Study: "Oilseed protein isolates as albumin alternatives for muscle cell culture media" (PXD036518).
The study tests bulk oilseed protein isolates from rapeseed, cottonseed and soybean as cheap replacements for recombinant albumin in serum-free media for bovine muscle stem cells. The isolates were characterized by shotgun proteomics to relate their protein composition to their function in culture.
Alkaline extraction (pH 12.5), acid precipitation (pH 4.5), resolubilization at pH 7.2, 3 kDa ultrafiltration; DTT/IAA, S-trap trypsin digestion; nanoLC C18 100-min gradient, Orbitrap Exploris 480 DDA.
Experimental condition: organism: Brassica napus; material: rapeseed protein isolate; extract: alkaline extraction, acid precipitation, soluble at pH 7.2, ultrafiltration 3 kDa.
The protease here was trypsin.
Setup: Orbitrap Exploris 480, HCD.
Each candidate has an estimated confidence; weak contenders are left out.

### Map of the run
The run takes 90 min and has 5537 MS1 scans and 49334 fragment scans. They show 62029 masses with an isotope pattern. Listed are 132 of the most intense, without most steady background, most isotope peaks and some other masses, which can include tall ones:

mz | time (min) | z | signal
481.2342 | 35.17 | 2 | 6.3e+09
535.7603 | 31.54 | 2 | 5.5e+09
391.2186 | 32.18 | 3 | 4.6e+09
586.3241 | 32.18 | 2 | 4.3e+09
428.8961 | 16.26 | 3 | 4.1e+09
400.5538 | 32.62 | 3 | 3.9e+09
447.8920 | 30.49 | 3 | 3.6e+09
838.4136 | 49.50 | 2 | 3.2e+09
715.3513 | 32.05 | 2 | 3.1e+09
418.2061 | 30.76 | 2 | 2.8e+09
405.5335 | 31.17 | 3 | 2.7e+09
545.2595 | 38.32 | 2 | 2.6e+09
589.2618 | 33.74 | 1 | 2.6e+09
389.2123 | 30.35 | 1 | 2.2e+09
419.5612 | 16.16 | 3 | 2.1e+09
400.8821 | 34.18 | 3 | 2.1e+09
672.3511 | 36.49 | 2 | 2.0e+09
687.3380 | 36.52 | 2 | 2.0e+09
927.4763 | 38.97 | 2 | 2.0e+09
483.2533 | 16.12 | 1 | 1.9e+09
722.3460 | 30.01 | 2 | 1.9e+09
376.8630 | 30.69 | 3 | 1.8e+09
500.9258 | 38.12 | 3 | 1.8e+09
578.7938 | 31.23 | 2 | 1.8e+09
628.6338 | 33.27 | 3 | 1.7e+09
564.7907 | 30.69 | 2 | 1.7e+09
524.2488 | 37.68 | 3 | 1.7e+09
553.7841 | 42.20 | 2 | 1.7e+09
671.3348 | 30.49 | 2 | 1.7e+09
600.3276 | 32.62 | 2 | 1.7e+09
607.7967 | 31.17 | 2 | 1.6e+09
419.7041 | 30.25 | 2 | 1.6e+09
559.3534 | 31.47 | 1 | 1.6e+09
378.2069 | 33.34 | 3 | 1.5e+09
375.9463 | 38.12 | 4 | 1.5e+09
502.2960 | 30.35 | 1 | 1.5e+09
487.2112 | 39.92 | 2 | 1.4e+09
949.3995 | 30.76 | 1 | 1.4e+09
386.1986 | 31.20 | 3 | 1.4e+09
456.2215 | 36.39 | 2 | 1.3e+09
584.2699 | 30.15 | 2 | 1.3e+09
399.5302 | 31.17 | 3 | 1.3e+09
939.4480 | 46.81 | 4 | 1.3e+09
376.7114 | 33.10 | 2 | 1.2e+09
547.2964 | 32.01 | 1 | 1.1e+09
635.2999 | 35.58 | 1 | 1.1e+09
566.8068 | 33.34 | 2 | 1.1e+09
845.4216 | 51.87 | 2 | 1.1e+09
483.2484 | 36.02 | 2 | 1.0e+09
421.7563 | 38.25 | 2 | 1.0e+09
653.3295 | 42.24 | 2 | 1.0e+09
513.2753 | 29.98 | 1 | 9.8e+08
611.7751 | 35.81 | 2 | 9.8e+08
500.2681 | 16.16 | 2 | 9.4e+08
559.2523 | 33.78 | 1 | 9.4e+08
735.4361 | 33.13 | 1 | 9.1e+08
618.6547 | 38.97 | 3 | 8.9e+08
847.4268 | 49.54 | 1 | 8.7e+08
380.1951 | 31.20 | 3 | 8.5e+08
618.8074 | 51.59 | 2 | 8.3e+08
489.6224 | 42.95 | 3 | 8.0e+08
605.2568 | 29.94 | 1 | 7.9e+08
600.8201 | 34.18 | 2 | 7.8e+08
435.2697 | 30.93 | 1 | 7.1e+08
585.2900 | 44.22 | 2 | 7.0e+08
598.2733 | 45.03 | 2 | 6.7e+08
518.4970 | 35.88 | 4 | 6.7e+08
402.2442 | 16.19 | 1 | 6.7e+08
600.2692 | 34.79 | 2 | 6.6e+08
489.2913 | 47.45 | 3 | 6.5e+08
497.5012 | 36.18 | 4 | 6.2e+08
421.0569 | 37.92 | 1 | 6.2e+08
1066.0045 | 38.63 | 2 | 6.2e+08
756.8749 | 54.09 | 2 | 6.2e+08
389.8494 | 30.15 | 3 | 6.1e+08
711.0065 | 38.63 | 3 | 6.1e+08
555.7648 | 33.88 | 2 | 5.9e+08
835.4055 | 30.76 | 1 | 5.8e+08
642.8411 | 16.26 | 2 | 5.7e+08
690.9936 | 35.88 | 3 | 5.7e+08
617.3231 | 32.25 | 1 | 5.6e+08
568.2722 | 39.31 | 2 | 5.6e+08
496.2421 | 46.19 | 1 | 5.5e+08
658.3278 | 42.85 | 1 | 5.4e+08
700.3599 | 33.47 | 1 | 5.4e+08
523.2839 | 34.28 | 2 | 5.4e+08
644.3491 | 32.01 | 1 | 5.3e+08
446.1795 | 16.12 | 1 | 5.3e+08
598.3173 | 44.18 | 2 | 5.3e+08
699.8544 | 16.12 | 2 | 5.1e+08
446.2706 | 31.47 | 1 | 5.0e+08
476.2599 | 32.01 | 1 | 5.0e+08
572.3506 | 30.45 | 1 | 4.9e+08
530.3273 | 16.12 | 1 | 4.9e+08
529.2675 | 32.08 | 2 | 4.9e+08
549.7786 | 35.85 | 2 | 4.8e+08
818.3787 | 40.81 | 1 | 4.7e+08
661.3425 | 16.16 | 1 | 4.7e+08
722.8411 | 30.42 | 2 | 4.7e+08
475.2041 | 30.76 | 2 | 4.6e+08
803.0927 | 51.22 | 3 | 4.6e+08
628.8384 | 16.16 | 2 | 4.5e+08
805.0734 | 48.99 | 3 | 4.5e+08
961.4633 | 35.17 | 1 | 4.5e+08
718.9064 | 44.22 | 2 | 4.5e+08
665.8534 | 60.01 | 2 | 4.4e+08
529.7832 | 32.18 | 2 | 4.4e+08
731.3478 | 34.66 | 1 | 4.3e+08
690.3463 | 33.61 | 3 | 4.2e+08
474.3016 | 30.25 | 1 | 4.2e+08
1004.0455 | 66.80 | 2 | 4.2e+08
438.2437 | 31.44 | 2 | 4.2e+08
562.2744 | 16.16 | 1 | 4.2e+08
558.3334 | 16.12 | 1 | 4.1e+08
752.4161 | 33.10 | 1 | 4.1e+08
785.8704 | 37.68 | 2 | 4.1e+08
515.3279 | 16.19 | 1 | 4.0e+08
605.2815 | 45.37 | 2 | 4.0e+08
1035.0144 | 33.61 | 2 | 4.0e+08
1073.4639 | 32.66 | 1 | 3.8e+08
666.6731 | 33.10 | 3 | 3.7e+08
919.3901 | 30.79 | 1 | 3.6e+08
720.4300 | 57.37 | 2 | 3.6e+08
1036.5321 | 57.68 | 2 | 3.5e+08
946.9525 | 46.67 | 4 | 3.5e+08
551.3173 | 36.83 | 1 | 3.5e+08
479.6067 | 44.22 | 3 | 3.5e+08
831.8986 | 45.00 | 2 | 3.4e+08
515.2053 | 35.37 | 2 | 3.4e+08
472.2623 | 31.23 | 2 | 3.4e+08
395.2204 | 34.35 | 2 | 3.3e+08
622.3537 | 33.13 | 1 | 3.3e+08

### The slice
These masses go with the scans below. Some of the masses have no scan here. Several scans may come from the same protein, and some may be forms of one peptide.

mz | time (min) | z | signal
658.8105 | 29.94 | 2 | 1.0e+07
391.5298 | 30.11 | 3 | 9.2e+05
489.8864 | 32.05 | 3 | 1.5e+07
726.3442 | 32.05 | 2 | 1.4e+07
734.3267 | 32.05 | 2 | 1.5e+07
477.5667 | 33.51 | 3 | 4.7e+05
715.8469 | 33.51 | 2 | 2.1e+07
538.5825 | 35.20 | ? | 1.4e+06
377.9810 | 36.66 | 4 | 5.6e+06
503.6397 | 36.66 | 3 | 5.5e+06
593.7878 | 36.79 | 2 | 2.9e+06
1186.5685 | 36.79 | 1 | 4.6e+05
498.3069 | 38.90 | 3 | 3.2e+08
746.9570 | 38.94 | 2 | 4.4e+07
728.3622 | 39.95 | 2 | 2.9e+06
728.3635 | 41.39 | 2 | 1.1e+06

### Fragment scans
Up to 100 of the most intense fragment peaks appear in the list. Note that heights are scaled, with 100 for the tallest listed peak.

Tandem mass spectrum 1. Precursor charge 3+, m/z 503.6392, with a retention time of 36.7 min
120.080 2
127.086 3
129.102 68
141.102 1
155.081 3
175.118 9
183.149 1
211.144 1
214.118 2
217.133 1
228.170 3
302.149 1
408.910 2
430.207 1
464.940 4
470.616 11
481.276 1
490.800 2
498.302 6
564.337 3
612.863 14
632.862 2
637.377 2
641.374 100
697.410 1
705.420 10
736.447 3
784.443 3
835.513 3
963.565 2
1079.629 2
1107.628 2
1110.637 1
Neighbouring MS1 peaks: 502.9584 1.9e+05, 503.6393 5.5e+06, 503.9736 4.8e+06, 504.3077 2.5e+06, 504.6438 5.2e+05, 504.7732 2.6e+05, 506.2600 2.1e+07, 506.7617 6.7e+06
Hits:
  VKGPFQVVRP[Oxidation]PLR 40%
  VKGPFQVVRPP[Oxidation]LR 30%
These differ only in where the modification sits.
Source protein: Cruciferin CRU1 (CRU1, P33525), if the peptide is right
Peak assignments (top candidate): immonium F at 120.080; internal GP-CO at 127.086; internal GP at 155.081; y1 at 175.118; b2-NH3 at 211.144; b2 at 228.170; internal GPF at 302.149; y10^3 at 408.910; internal GPFQ at 430.207; y12^3 at 470.616; y4-NH3 at 481.276; y8^2 at 490.800; y4 at 498.302; y9^2 at 564.337; y10^2 at 612.863; y11-NH3^2 at 632.862; y5-NH3 at 637.377; y11^2 at 641.374; y12^2 at 705.420; y6-NH3 at 736.447; y7-NH3 at 835.513; y8-NH3 at 963.565; b10-NH3 at 1107.628; y9-NH3 at 1110.637

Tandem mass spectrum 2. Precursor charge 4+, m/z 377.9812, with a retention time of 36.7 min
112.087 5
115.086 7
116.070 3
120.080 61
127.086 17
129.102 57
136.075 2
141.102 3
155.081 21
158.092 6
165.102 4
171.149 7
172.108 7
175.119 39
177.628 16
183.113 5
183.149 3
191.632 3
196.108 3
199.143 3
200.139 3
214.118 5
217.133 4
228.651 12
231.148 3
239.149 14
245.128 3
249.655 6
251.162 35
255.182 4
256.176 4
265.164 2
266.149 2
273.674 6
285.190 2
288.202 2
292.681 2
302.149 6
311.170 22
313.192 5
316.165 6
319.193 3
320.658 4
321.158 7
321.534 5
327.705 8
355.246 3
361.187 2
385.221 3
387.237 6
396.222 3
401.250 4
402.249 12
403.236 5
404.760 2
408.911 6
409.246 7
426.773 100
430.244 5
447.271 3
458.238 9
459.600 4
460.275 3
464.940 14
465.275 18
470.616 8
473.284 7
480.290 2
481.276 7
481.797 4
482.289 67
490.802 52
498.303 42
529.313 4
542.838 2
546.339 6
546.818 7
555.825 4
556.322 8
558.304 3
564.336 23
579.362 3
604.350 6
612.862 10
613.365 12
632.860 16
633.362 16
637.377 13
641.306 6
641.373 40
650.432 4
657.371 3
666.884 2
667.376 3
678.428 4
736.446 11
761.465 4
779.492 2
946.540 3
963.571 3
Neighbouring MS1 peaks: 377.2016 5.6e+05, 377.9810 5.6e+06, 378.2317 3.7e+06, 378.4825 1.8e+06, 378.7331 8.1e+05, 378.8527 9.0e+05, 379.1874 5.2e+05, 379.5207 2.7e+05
Hits:
  VKGPFQVVRPP[Oxidation]LR 65%
  VKGPFQVVRP[Oxidation]PLR 10%
These differ only in where the modification sits.
Source protein: Cruciferin CRU1 (CRU1, P33525), if the peptide is right
Peak assignments (top candidate): immonium R-NH3 at 112.087; immonium F at 120.080; internal GP-CO at 127.086; internal GP at 155.081; y1-NH3 at 158.092; internal VV-CO at 171.149; y1 at 175.119; b4-NH3^2 at 183.113; internal VV at 199.143; internal PF-CO at 217.133; internal PF at 245.128; y4^2 at 249.655; internal VR at 256.176; b3 at 285.190; y2 at 288.202; internal GPF at 302.149; y5-NH3^2 at 319.193; y5^2 at 327.705; internal VVR at 355.246; y3 at 401.250; y10^3 at 408.911; y10^3 iso1 at 409.246; y7^2 at 426.773; internal KGPF at 430.244; y12^3 at 470.616; y4-H2O at 480.290; y4-NH3 at 481.276; y8-NH3^2 at 482.289; y8^2 at 490.802; y4 at 498.303; b5 at 529.313; y9-NH3^2 at 555.825; y9^2 at 564.336; y10-NH3^2 at 604.350; y10^2 at 612.862; y10^2 iso1 at 613.365; y11-NH3^2 at 632.860; y11-NH3^2 iso1 at 633.362; y5-NH3 at 637.377; y11^2 at 641.373; b6 at 657.371; y6-NH3 at 736.446; y8-NH3 at 963.571

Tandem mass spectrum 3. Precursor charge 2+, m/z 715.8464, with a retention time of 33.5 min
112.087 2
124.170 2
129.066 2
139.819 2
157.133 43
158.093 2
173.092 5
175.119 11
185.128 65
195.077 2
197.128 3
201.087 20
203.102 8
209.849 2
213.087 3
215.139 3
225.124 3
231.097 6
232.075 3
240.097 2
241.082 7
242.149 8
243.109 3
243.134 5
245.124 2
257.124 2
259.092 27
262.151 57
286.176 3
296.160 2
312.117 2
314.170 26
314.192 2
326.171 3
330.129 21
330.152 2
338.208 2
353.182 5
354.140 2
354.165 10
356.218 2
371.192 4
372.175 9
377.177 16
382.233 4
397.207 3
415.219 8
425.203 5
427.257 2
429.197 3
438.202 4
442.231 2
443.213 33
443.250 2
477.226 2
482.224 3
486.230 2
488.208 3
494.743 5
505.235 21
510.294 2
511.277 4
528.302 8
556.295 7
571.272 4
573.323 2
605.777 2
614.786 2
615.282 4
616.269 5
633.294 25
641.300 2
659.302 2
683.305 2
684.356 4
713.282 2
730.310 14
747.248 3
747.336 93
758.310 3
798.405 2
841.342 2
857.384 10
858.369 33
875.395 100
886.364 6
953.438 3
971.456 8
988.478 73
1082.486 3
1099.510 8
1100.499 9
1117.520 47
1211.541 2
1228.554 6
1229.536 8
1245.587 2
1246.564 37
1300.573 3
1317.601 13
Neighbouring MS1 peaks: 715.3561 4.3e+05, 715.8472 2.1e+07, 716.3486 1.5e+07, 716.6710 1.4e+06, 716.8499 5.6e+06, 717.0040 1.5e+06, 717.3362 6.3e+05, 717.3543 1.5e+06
Hits:
  LAQ[Deamidated]ELQNQQDSR 99%
Source protein: Cruciferin CRU1 (CRU1, P33525)
Peak assignments: immonium R-NH3 at 112.087; a2 at 157.133; y1-NH3 at 158.093; internal AQ[Deamidated]-CO at 173.092; y1 at 175.119; b2 at 185.128; internal AQ[Deamidated] at 201.087; internal EL-CO at 215.139; internal EL-H2O at 225.124; internal Q[Deamidated]E-CO at 231.097; internal Q[Deamidated]E-H2O at 241.082; internal LQ at 242.149; internal QN at 243.109; internal EL at 243.134; y2-NH3 at 245.124; internal QQ at 257.124; internal Q[Deamidated]E at 259.092; y2 at 262.151; a3 at 286.176; b3-H2O at 296.160; internal AQ[Deamidated]E-H2O at 312.117; b3 at 314.170; internal AQ[Deamidated]E at 330.129; internal ELQ-H2O at 353.182; internal Q[Deamidated]EL-H2O at 354.165; internal ELQ at 371.192; internal Q[Deamidated]EL at 372.175; y3 at 377.177; a4 at 415.219; b4-H2O at 425.203; y7-H2O^2 at 429.197; y7^2 at 438.202; b4 at 443.213; y8-NH3^2 at 486.230; y4-NH3 at 488.208; y8^2 at 494.743; y4 at 505.235; a5 at 528.302; b5 at 556.295; y10-H2O^2 at 614.786; y5-H2O at 615.282; y5-NH3 at 616.269; y5 at 633.294; y11^2 at 659.302; b6 at 684.356; y6-NH3 at 730.310; y6 at 747.336; b7 at 798.405; y7-H2O at 857.384; y7-NH3 at 858.369; y7 at 875.395; y8-NH3 at 971.456; y8 at 988.478; y9-H2O at 1099.510; y9-NH3 at 1100.499; y9 at 1117.520; y10-H2O at 1228.554; y10-NH3 at 1229.536; y10 at 1246.564; y11-NH3 at 1300.573; y11 at 1317.601

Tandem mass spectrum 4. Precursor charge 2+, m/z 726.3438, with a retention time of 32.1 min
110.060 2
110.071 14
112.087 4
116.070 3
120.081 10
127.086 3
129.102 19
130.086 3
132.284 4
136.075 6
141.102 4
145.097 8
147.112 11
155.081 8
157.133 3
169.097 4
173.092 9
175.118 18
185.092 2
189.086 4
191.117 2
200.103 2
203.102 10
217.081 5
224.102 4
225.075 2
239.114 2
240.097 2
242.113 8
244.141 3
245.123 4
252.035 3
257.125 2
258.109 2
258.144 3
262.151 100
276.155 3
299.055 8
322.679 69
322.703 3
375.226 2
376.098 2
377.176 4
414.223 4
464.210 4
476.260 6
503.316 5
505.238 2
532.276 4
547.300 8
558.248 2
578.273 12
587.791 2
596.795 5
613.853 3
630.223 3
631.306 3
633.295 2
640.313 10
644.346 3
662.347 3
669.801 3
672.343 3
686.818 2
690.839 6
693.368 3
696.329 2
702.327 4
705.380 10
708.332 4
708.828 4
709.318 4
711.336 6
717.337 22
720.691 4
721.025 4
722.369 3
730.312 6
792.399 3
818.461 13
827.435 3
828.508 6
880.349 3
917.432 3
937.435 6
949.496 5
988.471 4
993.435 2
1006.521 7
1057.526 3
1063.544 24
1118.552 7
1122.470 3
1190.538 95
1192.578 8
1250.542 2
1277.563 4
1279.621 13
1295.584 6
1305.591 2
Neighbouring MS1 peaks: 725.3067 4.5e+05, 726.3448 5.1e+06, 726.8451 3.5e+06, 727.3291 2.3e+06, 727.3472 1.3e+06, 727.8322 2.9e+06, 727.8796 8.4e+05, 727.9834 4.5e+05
Relative to scan 3, the neutral mass is about 20.99 Da heavier. Shared peaks include scan 3's y1, y2, y3, y4, y5 and y8. Moved by the same mass, divided by the ion's charge: that scan's b4 to 464.210, y11^2 to 669.801.
Hits:
  LAQELQNQQDSR plus a sodium ion in place of a proton (+21.982 Da), site not determined 90%
Source protein: Cruciferin CRU1 (CRU1, P33525)
Peak assignments: immonium R-NH3 at 112.087; a2 at 157.133; y1 at 175.118; y2-H2O at 244.141; y2-NH3 at 245.123; y2 at 262.151; y3 at 377.176; b4 at 464.210; y4 at 505.238; y5 at 633.295; y11^2 at 669.801; prec-H2O^2 at 717.337; y6-NH3 at 730.312; y8 at 988.471; y9-NH3 at 1122.470; b10 at 1190.538; y10-NH3 at 1250.542; b11 at 1277.563

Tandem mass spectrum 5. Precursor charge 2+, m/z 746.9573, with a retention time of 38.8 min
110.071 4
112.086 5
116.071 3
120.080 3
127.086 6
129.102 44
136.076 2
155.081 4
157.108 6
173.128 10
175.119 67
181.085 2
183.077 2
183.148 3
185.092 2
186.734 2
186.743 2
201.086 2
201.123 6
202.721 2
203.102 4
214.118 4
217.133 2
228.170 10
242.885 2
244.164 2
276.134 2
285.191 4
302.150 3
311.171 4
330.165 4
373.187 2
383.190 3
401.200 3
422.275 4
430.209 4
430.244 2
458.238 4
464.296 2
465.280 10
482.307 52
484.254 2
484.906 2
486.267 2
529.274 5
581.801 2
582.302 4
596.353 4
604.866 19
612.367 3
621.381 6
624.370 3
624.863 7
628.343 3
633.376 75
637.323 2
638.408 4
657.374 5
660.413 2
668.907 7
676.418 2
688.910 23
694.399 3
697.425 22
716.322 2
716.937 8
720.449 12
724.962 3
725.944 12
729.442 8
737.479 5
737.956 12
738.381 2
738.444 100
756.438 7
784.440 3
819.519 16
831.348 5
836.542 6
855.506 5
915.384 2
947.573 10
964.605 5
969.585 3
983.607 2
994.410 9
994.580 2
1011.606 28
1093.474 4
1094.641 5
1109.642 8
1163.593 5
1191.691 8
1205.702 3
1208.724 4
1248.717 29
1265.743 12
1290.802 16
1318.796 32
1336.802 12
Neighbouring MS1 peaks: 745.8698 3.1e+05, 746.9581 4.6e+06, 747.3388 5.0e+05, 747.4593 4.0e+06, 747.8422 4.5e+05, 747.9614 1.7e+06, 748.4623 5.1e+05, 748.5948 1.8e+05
Hits:
  VKGPFQVVRPPLR 99%
Source protein: Cruciferin CRU1 (CRU1, P33525)
Peak assignments: immonium R-NH3 at 112.086; immonium F at 120.080; internal GP-CO at 127.086; internal GP at 155.081; y1-H2O at 157.108; y1 at 175.119; b2 at 228.170; internal FQ at 276.134; b3 at 285.191; internal GPF at 302.150; internal PFQ at 373.187; internal GPFQ at 430.209; internal KGPF at 430.244; y4-H2O at 464.296; y4-NH3 at 465.280; y4 at 482.307; y10-NH3^2 at 596.353; y10^2 at 604.866; y5-NH3 at 621.381; y11-NH3^2 at 624.863; y11^2 at 633.376; y5 at 638.408; b6 at 657.374; y12-NH3^2 at 688.910; y12^2 at 697.425; y6-NH3 at 720.449; y6 at 737.479; prec-H2O^2 at 737.956; prec-NH3^2 at 738.444; b7 at 756.438; y7-NH3 at 819.519; y7 at 836.542; b8 at 855.506; y8-NH3 at 947.573; y8 at 964.605; a9 at 983.607; b9-NH3 at 994.580; b9 at 1011.606; y9-NH3 at 1094.641; y10-NH3 at 1191.691; b11 at 1205.702; y10 at 1208.724; y11-NH3 at 1248.717; y11 at 1265.743; a12 at 1290.802; b12 at 1318.796
Probable second peptide in the scan: SIEAVYDDDQNPK, 2+, precursor 747.34. Ions: b2 at 201.123; y2 at 244.164; b3 at 330.165; b4 at 401.200; y4 at 486.267; y6 at 716.322; y7 at 831.348; y8 at 994.410; y9 at 1093.474

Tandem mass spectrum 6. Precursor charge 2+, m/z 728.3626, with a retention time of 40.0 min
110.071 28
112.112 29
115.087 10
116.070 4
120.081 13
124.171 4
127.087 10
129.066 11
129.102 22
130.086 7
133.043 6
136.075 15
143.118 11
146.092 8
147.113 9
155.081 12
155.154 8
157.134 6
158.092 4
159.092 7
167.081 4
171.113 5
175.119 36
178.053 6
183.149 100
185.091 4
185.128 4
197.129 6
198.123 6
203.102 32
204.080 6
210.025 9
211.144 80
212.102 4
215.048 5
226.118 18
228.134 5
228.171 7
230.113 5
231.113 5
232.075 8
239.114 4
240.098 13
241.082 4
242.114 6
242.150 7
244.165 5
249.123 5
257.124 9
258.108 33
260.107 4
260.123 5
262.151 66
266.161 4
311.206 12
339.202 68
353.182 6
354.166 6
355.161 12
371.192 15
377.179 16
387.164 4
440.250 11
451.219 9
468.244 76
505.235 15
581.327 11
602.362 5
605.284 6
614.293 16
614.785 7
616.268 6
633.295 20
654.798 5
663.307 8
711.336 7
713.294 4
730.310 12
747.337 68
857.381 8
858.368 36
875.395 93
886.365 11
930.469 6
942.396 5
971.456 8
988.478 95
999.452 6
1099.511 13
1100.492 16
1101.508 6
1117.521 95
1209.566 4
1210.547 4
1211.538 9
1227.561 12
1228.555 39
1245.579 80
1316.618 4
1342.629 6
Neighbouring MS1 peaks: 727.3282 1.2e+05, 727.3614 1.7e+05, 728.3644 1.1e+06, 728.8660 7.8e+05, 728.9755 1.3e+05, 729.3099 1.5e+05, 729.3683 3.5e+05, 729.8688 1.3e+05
Relative to scan 4, this peptide measures about 4.04 Da heavier. Shared peaks include that scan's y1, y2, y3, y4, y5 and y8. Moved by the same mass: scan 4's b4 to 468.244.
Hits:
  [Delta:H(2)C(2)]-LAQELQNQQDSR 85%
Source protein: Cruciferin CRU1 (CRU1, P33525)
Peak assignments: a1 at 112.112; y1-NH3 at 158.092; y1 at 175.119; a2 at 183.149; b2 at 211.144; internal QE-CO at 230.113; internal QE-H2O at 240.098; internal LQ at 242.150; internal QQ at 257.124; internal QE at 258.108; y2 at 262.151; a3 at 311.206; b3 at 339.202; internal QEL-H2O at 353.182; internal QEL at 371.192; y3 at 377.179; a4 at 440.250; b4-NH3 at 451.219; b4 at 468.244; y4 at 505.235; b5 at 581.327; y10-H2O^2 at 614.293; y10-NH3^2 at 614.785; y5-NH3 at 616.268; y5 at 633.295; y6-NH3 at 730.310; y6 at 747.337; y7-H2O at 857.381; y7-NH3 at 858.368; y7 at 875.395; y8-NH3 at 971.456; y8 at 988.478; y9-H2O at 1099.511; y9-NH3 at 1100.492; y9 at 1117.521; y10-H2O at 1227.561; y10-NH3 at 1228.555; y10 at 1245.579; y11 at 1316.618

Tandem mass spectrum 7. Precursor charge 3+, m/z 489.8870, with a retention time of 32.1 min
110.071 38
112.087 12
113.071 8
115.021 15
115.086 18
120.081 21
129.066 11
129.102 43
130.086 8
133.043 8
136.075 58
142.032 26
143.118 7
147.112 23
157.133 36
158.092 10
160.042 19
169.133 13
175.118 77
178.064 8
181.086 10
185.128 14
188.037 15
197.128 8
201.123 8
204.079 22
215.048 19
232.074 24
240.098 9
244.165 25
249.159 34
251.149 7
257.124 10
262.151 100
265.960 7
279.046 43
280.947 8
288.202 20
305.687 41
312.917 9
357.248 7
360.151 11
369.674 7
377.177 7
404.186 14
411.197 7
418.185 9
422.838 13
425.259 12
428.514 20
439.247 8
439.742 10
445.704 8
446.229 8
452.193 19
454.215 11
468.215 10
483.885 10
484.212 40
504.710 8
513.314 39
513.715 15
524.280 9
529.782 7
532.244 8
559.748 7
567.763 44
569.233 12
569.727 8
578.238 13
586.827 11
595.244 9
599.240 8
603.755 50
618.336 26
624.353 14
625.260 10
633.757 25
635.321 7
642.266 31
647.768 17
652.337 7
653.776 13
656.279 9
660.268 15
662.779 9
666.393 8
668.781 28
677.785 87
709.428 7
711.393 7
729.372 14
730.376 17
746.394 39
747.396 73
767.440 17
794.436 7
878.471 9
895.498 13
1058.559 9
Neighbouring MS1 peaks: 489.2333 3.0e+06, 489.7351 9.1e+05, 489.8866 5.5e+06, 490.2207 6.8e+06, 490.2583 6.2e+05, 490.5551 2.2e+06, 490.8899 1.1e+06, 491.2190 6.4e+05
Relative to scan 6, this peptide measures about 11.93 Da heavier. Recurring here: that scan's y1, y2 and y3.
Hits:
  LAQELQNQQDSR with a calcium ion in place of two protons (+37.947 Da) (unlocalised) 90%
Source protein: Cruciferin CRU1 (CRU1, P33525)
Peak assignments: immonium R-NH3 at 112.087; a2 at 157.133; y1-NH3 at 158.092; y1 at 175.118; b2 at 185.128; y2 at 262.151; y3-NH3 at 360.151; y3 at 377.177; y10^3 at 428.514; y11^3 at 452.193; prec-H2O^3 at 483.885; prec-NH3^3 at 484.212; y9-H2O^2 at 569.233; y9-NH3^2 at 569.727; y9^2 at 578.238; y10-NH3^2 at 633.757; y10^2 at 642.266; y11-H2O^2 at 668.781; y11^2 at 677.785

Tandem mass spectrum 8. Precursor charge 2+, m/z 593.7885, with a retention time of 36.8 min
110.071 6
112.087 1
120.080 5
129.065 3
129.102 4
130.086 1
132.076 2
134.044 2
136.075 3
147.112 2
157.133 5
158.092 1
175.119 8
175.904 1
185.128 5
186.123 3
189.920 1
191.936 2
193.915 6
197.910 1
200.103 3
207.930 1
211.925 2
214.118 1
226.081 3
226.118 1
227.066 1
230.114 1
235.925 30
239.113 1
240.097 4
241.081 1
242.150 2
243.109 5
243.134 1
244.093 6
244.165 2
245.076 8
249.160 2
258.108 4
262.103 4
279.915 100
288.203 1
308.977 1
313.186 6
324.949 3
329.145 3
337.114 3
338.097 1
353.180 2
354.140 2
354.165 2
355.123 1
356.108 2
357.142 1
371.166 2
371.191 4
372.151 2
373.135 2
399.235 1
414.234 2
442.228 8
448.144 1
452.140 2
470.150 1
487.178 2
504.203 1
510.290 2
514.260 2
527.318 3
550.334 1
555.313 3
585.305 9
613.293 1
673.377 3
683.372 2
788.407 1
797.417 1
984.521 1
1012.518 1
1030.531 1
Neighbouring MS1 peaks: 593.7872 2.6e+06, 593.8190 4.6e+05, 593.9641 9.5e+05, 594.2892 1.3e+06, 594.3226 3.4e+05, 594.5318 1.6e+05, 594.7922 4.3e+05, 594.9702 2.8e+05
Hits:
  LAQELQNQQD 99%
Source protein: Cruciferin CRU1 (CRU1, P33525)
Peak assignments: y1 at 134.044; a2 at 157.133; b2 at 185.128; y2-H2O at 244.093; y2-NH3 at 245.076; y2 at 262.103; b3 at 313.186; y3-H2O at 372.151; y3-NH3 at 373.135; a4 at 414.234; b4 at 442.228; y4-NH3 at 487.178; y4 at 504.203; a5 at 527.318; b5 at 555.313; b6 at 683.372; b7 at 797.417

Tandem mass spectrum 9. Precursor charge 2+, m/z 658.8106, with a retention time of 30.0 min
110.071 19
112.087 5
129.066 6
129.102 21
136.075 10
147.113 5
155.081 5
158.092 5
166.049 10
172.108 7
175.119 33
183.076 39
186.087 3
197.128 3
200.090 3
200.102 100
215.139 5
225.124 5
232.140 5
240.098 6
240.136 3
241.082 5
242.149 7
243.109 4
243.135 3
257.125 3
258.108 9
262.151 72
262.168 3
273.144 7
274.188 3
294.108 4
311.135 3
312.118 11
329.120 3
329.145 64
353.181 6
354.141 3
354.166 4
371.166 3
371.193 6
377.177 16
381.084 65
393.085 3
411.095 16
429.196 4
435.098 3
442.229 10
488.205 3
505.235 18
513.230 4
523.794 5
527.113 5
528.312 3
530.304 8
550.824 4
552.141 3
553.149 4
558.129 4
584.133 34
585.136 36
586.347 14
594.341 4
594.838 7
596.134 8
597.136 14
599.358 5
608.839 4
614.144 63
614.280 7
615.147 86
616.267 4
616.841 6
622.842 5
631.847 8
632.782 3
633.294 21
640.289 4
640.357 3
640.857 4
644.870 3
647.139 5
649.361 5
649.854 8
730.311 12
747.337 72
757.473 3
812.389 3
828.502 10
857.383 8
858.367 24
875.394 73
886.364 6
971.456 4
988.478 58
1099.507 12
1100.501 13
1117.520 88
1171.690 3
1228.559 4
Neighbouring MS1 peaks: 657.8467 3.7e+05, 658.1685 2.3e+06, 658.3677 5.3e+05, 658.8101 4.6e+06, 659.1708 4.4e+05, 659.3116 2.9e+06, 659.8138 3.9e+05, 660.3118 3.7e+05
Relative to scan 3, the neutral mass is about 114.07 Da lighter. Recurring here: scan 3's y2, y3, y4, y5, y6, y7, y8 and y9. Shifted by that mass: scan 3's b3 to 200.102 (b2 here), b4 to 329.145 (b3 here), b5 to 442.229 (b4 here).
Hits:
  AQELQNQQDSR 99%
Source protein: Cruciferin CRU1 (CRU1, P33525)
Peak assignments: immonium R-NH3 at 112.087; y1-NH3 at 158.092; a2 at 172.108; y1 at 175.119; b2-NH3 at 183.076; b2 at 200.102; internal EL-CO at 215.139; internal EL-H2O at 225.124; internal QE-H2O at 240.098; internal LQ at 242.149; internal QN at 243.109; internal EL at 243.135; internal QQ at 257.125; internal QE at 258.108; y2 at 262.151; b3-H2O at 311.135; b3-NH3 at 312.118; b3 at 329.145; internal QEL-H2O at 353.181; internal QNQ at 371.166; internal QEL at 371.193; y3 at 377.177; y7-H2O^2 at 429.196; b4 at 442.229; y4-NH3 at 488.205; y4 at 505.235; y5-NH3 at 616.267; y5 at 633.294; y6-NH3 at 730.311; y6 at 747.337; b7 at 812.389; y7-H2O at 857.383; y7-NH3 at 858.367; y7 at 875.394; y8-NH3 at 971.456; y8 at 988.478; y9-H2O at 1099.507; y9-NH3 at 1100.501; y9 at 1117.520; y10-NH3 at 1228.559

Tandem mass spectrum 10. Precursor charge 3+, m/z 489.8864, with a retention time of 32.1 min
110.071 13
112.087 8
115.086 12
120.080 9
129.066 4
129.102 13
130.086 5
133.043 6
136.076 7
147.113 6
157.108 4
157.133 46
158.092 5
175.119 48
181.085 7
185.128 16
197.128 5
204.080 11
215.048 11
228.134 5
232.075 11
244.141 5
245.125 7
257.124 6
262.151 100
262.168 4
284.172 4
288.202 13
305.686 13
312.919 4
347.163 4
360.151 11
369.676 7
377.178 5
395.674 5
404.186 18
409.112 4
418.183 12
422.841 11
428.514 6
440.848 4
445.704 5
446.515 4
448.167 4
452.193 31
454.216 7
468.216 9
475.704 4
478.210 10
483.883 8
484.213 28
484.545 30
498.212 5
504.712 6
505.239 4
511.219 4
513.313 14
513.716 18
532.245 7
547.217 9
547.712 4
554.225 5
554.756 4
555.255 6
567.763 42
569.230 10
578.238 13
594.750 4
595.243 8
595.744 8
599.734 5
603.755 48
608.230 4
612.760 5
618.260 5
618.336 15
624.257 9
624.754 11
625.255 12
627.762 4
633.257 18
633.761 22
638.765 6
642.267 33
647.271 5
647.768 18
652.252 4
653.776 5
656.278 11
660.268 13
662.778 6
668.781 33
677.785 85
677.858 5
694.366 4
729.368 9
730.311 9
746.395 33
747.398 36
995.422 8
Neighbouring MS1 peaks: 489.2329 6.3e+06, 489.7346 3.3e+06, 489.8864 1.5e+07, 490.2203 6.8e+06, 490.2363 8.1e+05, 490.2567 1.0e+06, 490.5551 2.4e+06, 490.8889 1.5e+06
The same precursor as scan 7 and at about the same time. Shared peaks include scan 7's y1, y2, y3, y9^2, y10^2, y10^3, y11^2 and y11^3.
Hits:
  LAQELQNQQDSR plus a calcium ion in place of two protons (+37.947 Da), site not determined 90%
Source protein: Cruciferin CRU1 (CRU1, P33525)
Peak assignments: immonium R-NH3 at 112.087; y1-H2O at 157.108; a2 at 157.133; y1-NH3 at 158.092; y1 at 175.119; b2 at 185.128; y2-H2O at 244.141; y2-NH3 at 245.125; y2 at 262.151; y3-NH3 at 360.151; y3 at 377.178; y10^3 at 428.514; y11^3 at 452.193; prec-H2O^3 at 483.883; prec-NH3^3 at 484.213; prec-NH3^3 iso1 at 484.545; y4 at 505.239; y9-H2O^2 at 569.230; y9^2 at 578.238; y10-H2O^2 at 633.257; y10-H2O^2 iso1 at 633.761; y10^2 at 642.267; y11-H2O^2 at 668.781; y11^2 at 677.785; y6-NH3 at 730.311

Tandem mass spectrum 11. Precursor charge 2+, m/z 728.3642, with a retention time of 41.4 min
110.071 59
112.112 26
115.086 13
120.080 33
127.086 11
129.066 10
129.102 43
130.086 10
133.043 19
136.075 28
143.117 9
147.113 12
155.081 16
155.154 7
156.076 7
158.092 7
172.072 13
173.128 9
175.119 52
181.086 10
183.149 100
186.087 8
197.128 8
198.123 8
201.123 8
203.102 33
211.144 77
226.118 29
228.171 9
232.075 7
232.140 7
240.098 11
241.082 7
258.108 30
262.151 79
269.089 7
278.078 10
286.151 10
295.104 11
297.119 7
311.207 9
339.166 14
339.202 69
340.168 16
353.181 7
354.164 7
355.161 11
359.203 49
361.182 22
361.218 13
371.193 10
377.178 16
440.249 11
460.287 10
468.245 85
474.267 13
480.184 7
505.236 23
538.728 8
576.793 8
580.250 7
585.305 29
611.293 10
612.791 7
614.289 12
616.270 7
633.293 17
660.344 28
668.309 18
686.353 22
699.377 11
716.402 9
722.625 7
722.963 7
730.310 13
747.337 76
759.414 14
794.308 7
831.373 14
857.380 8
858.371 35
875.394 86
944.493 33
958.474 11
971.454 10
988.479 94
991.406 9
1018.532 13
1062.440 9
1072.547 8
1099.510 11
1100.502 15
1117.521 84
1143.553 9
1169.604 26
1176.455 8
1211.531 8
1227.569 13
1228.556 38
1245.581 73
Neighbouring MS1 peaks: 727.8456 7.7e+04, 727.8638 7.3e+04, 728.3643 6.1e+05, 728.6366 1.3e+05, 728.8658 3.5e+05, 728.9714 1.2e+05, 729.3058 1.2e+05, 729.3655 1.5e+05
The same precursor as scan 6. Shared peaks include that scan's y3, y4, y5, y6, y7, y8, y9 and y10.
Hits:
  [Delta:H(2)C(2)]-LAQELQNQQDSR 90%
Source protein: Cruciferin CRU1 (CRU1, P33525)
Peak assignments: a1 at 112.112; y1-NH3 at 158.092; y1 at 175.119; a2 at 183.149; b2 at 211.144; internal QE-H2O at 240.098; internal QE at 258.108; y2 at 262.151; a3 at 311.207; b3 at 339.202; internal QEL-H2O at 353.181; internal QEL at 371.193; y3 at 377.178; a4 at 440.249; b4 at 468.245; y4 at 505.236; y10-H2O^2 at 614.289; y5-NH3 at 616.270; y5 at 633.293; y6-NH3 at 730.310; y6 at 747.337; y7-H2O at 857.380; y7-NH3 at 858.371; y7 at 875.394; y8-NH3 at 971.454; y8 at 988.479; y9-H2O at 1099.510; y9-NH3 at 1100.502; y9 at 1117.521; y10-H2O at 1227.569; y10-NH3 at 1228.556; y10 at 1245.581

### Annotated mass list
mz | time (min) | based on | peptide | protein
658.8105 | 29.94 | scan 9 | AQELQNQQDSR | CRU1
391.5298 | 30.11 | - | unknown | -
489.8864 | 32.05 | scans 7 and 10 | LAQELQNQQDSR with a calcium ion in place of two protons (+37.947 Da) (unlocalised) | CRU1
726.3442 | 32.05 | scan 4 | LAQELQNQQDSR plus a sodium ion in place of a proton (+21.982 Da), site not determined | CRU1
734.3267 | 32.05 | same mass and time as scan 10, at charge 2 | LAQELQNQQDSR and a calcium ion in place of two protons (+37.947 Da), position not fixed by the fragments | CRU1
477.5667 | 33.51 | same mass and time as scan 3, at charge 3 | LAQ[Deamidated]ELQNQQDSR | CRU1
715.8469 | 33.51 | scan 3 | LAQ[Deamidated]ELQNQQDSR | CRU1
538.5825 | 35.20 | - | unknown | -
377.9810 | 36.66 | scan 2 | VKGPFQVVRPP[Oxidation]LR (uncertain) | CRU1, if the peptide is right
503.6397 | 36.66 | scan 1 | VKGPFQVVRP[Oxidation]PLR (only a guess) | CRU1, if the peptide is right
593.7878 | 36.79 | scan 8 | LAQELQNQQD | CRU1
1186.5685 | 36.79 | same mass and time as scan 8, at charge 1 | LAQELQNQQD | CRU1
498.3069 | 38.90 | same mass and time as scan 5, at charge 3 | VKGPFQVVRPPLR | CRU1
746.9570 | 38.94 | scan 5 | VKGPFQVVRPPLR | CRU1
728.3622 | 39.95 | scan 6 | [Delta:H(2)C(2)]-LAQELQNQQDSR | CRU1
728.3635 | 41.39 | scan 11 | [Delta:H(2)C(2)]-LAQELQNQQDSR | CRU1

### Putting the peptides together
- Scans 3, 4, 5, 6, 7, 8, 9, 10 and 11: 4 peptides of Cruciferin CRU1 (CRU1, P33525). These scans cover residues 269-280 and 286-298 of its 509 residues. Scans 1 and 2 may belong here too.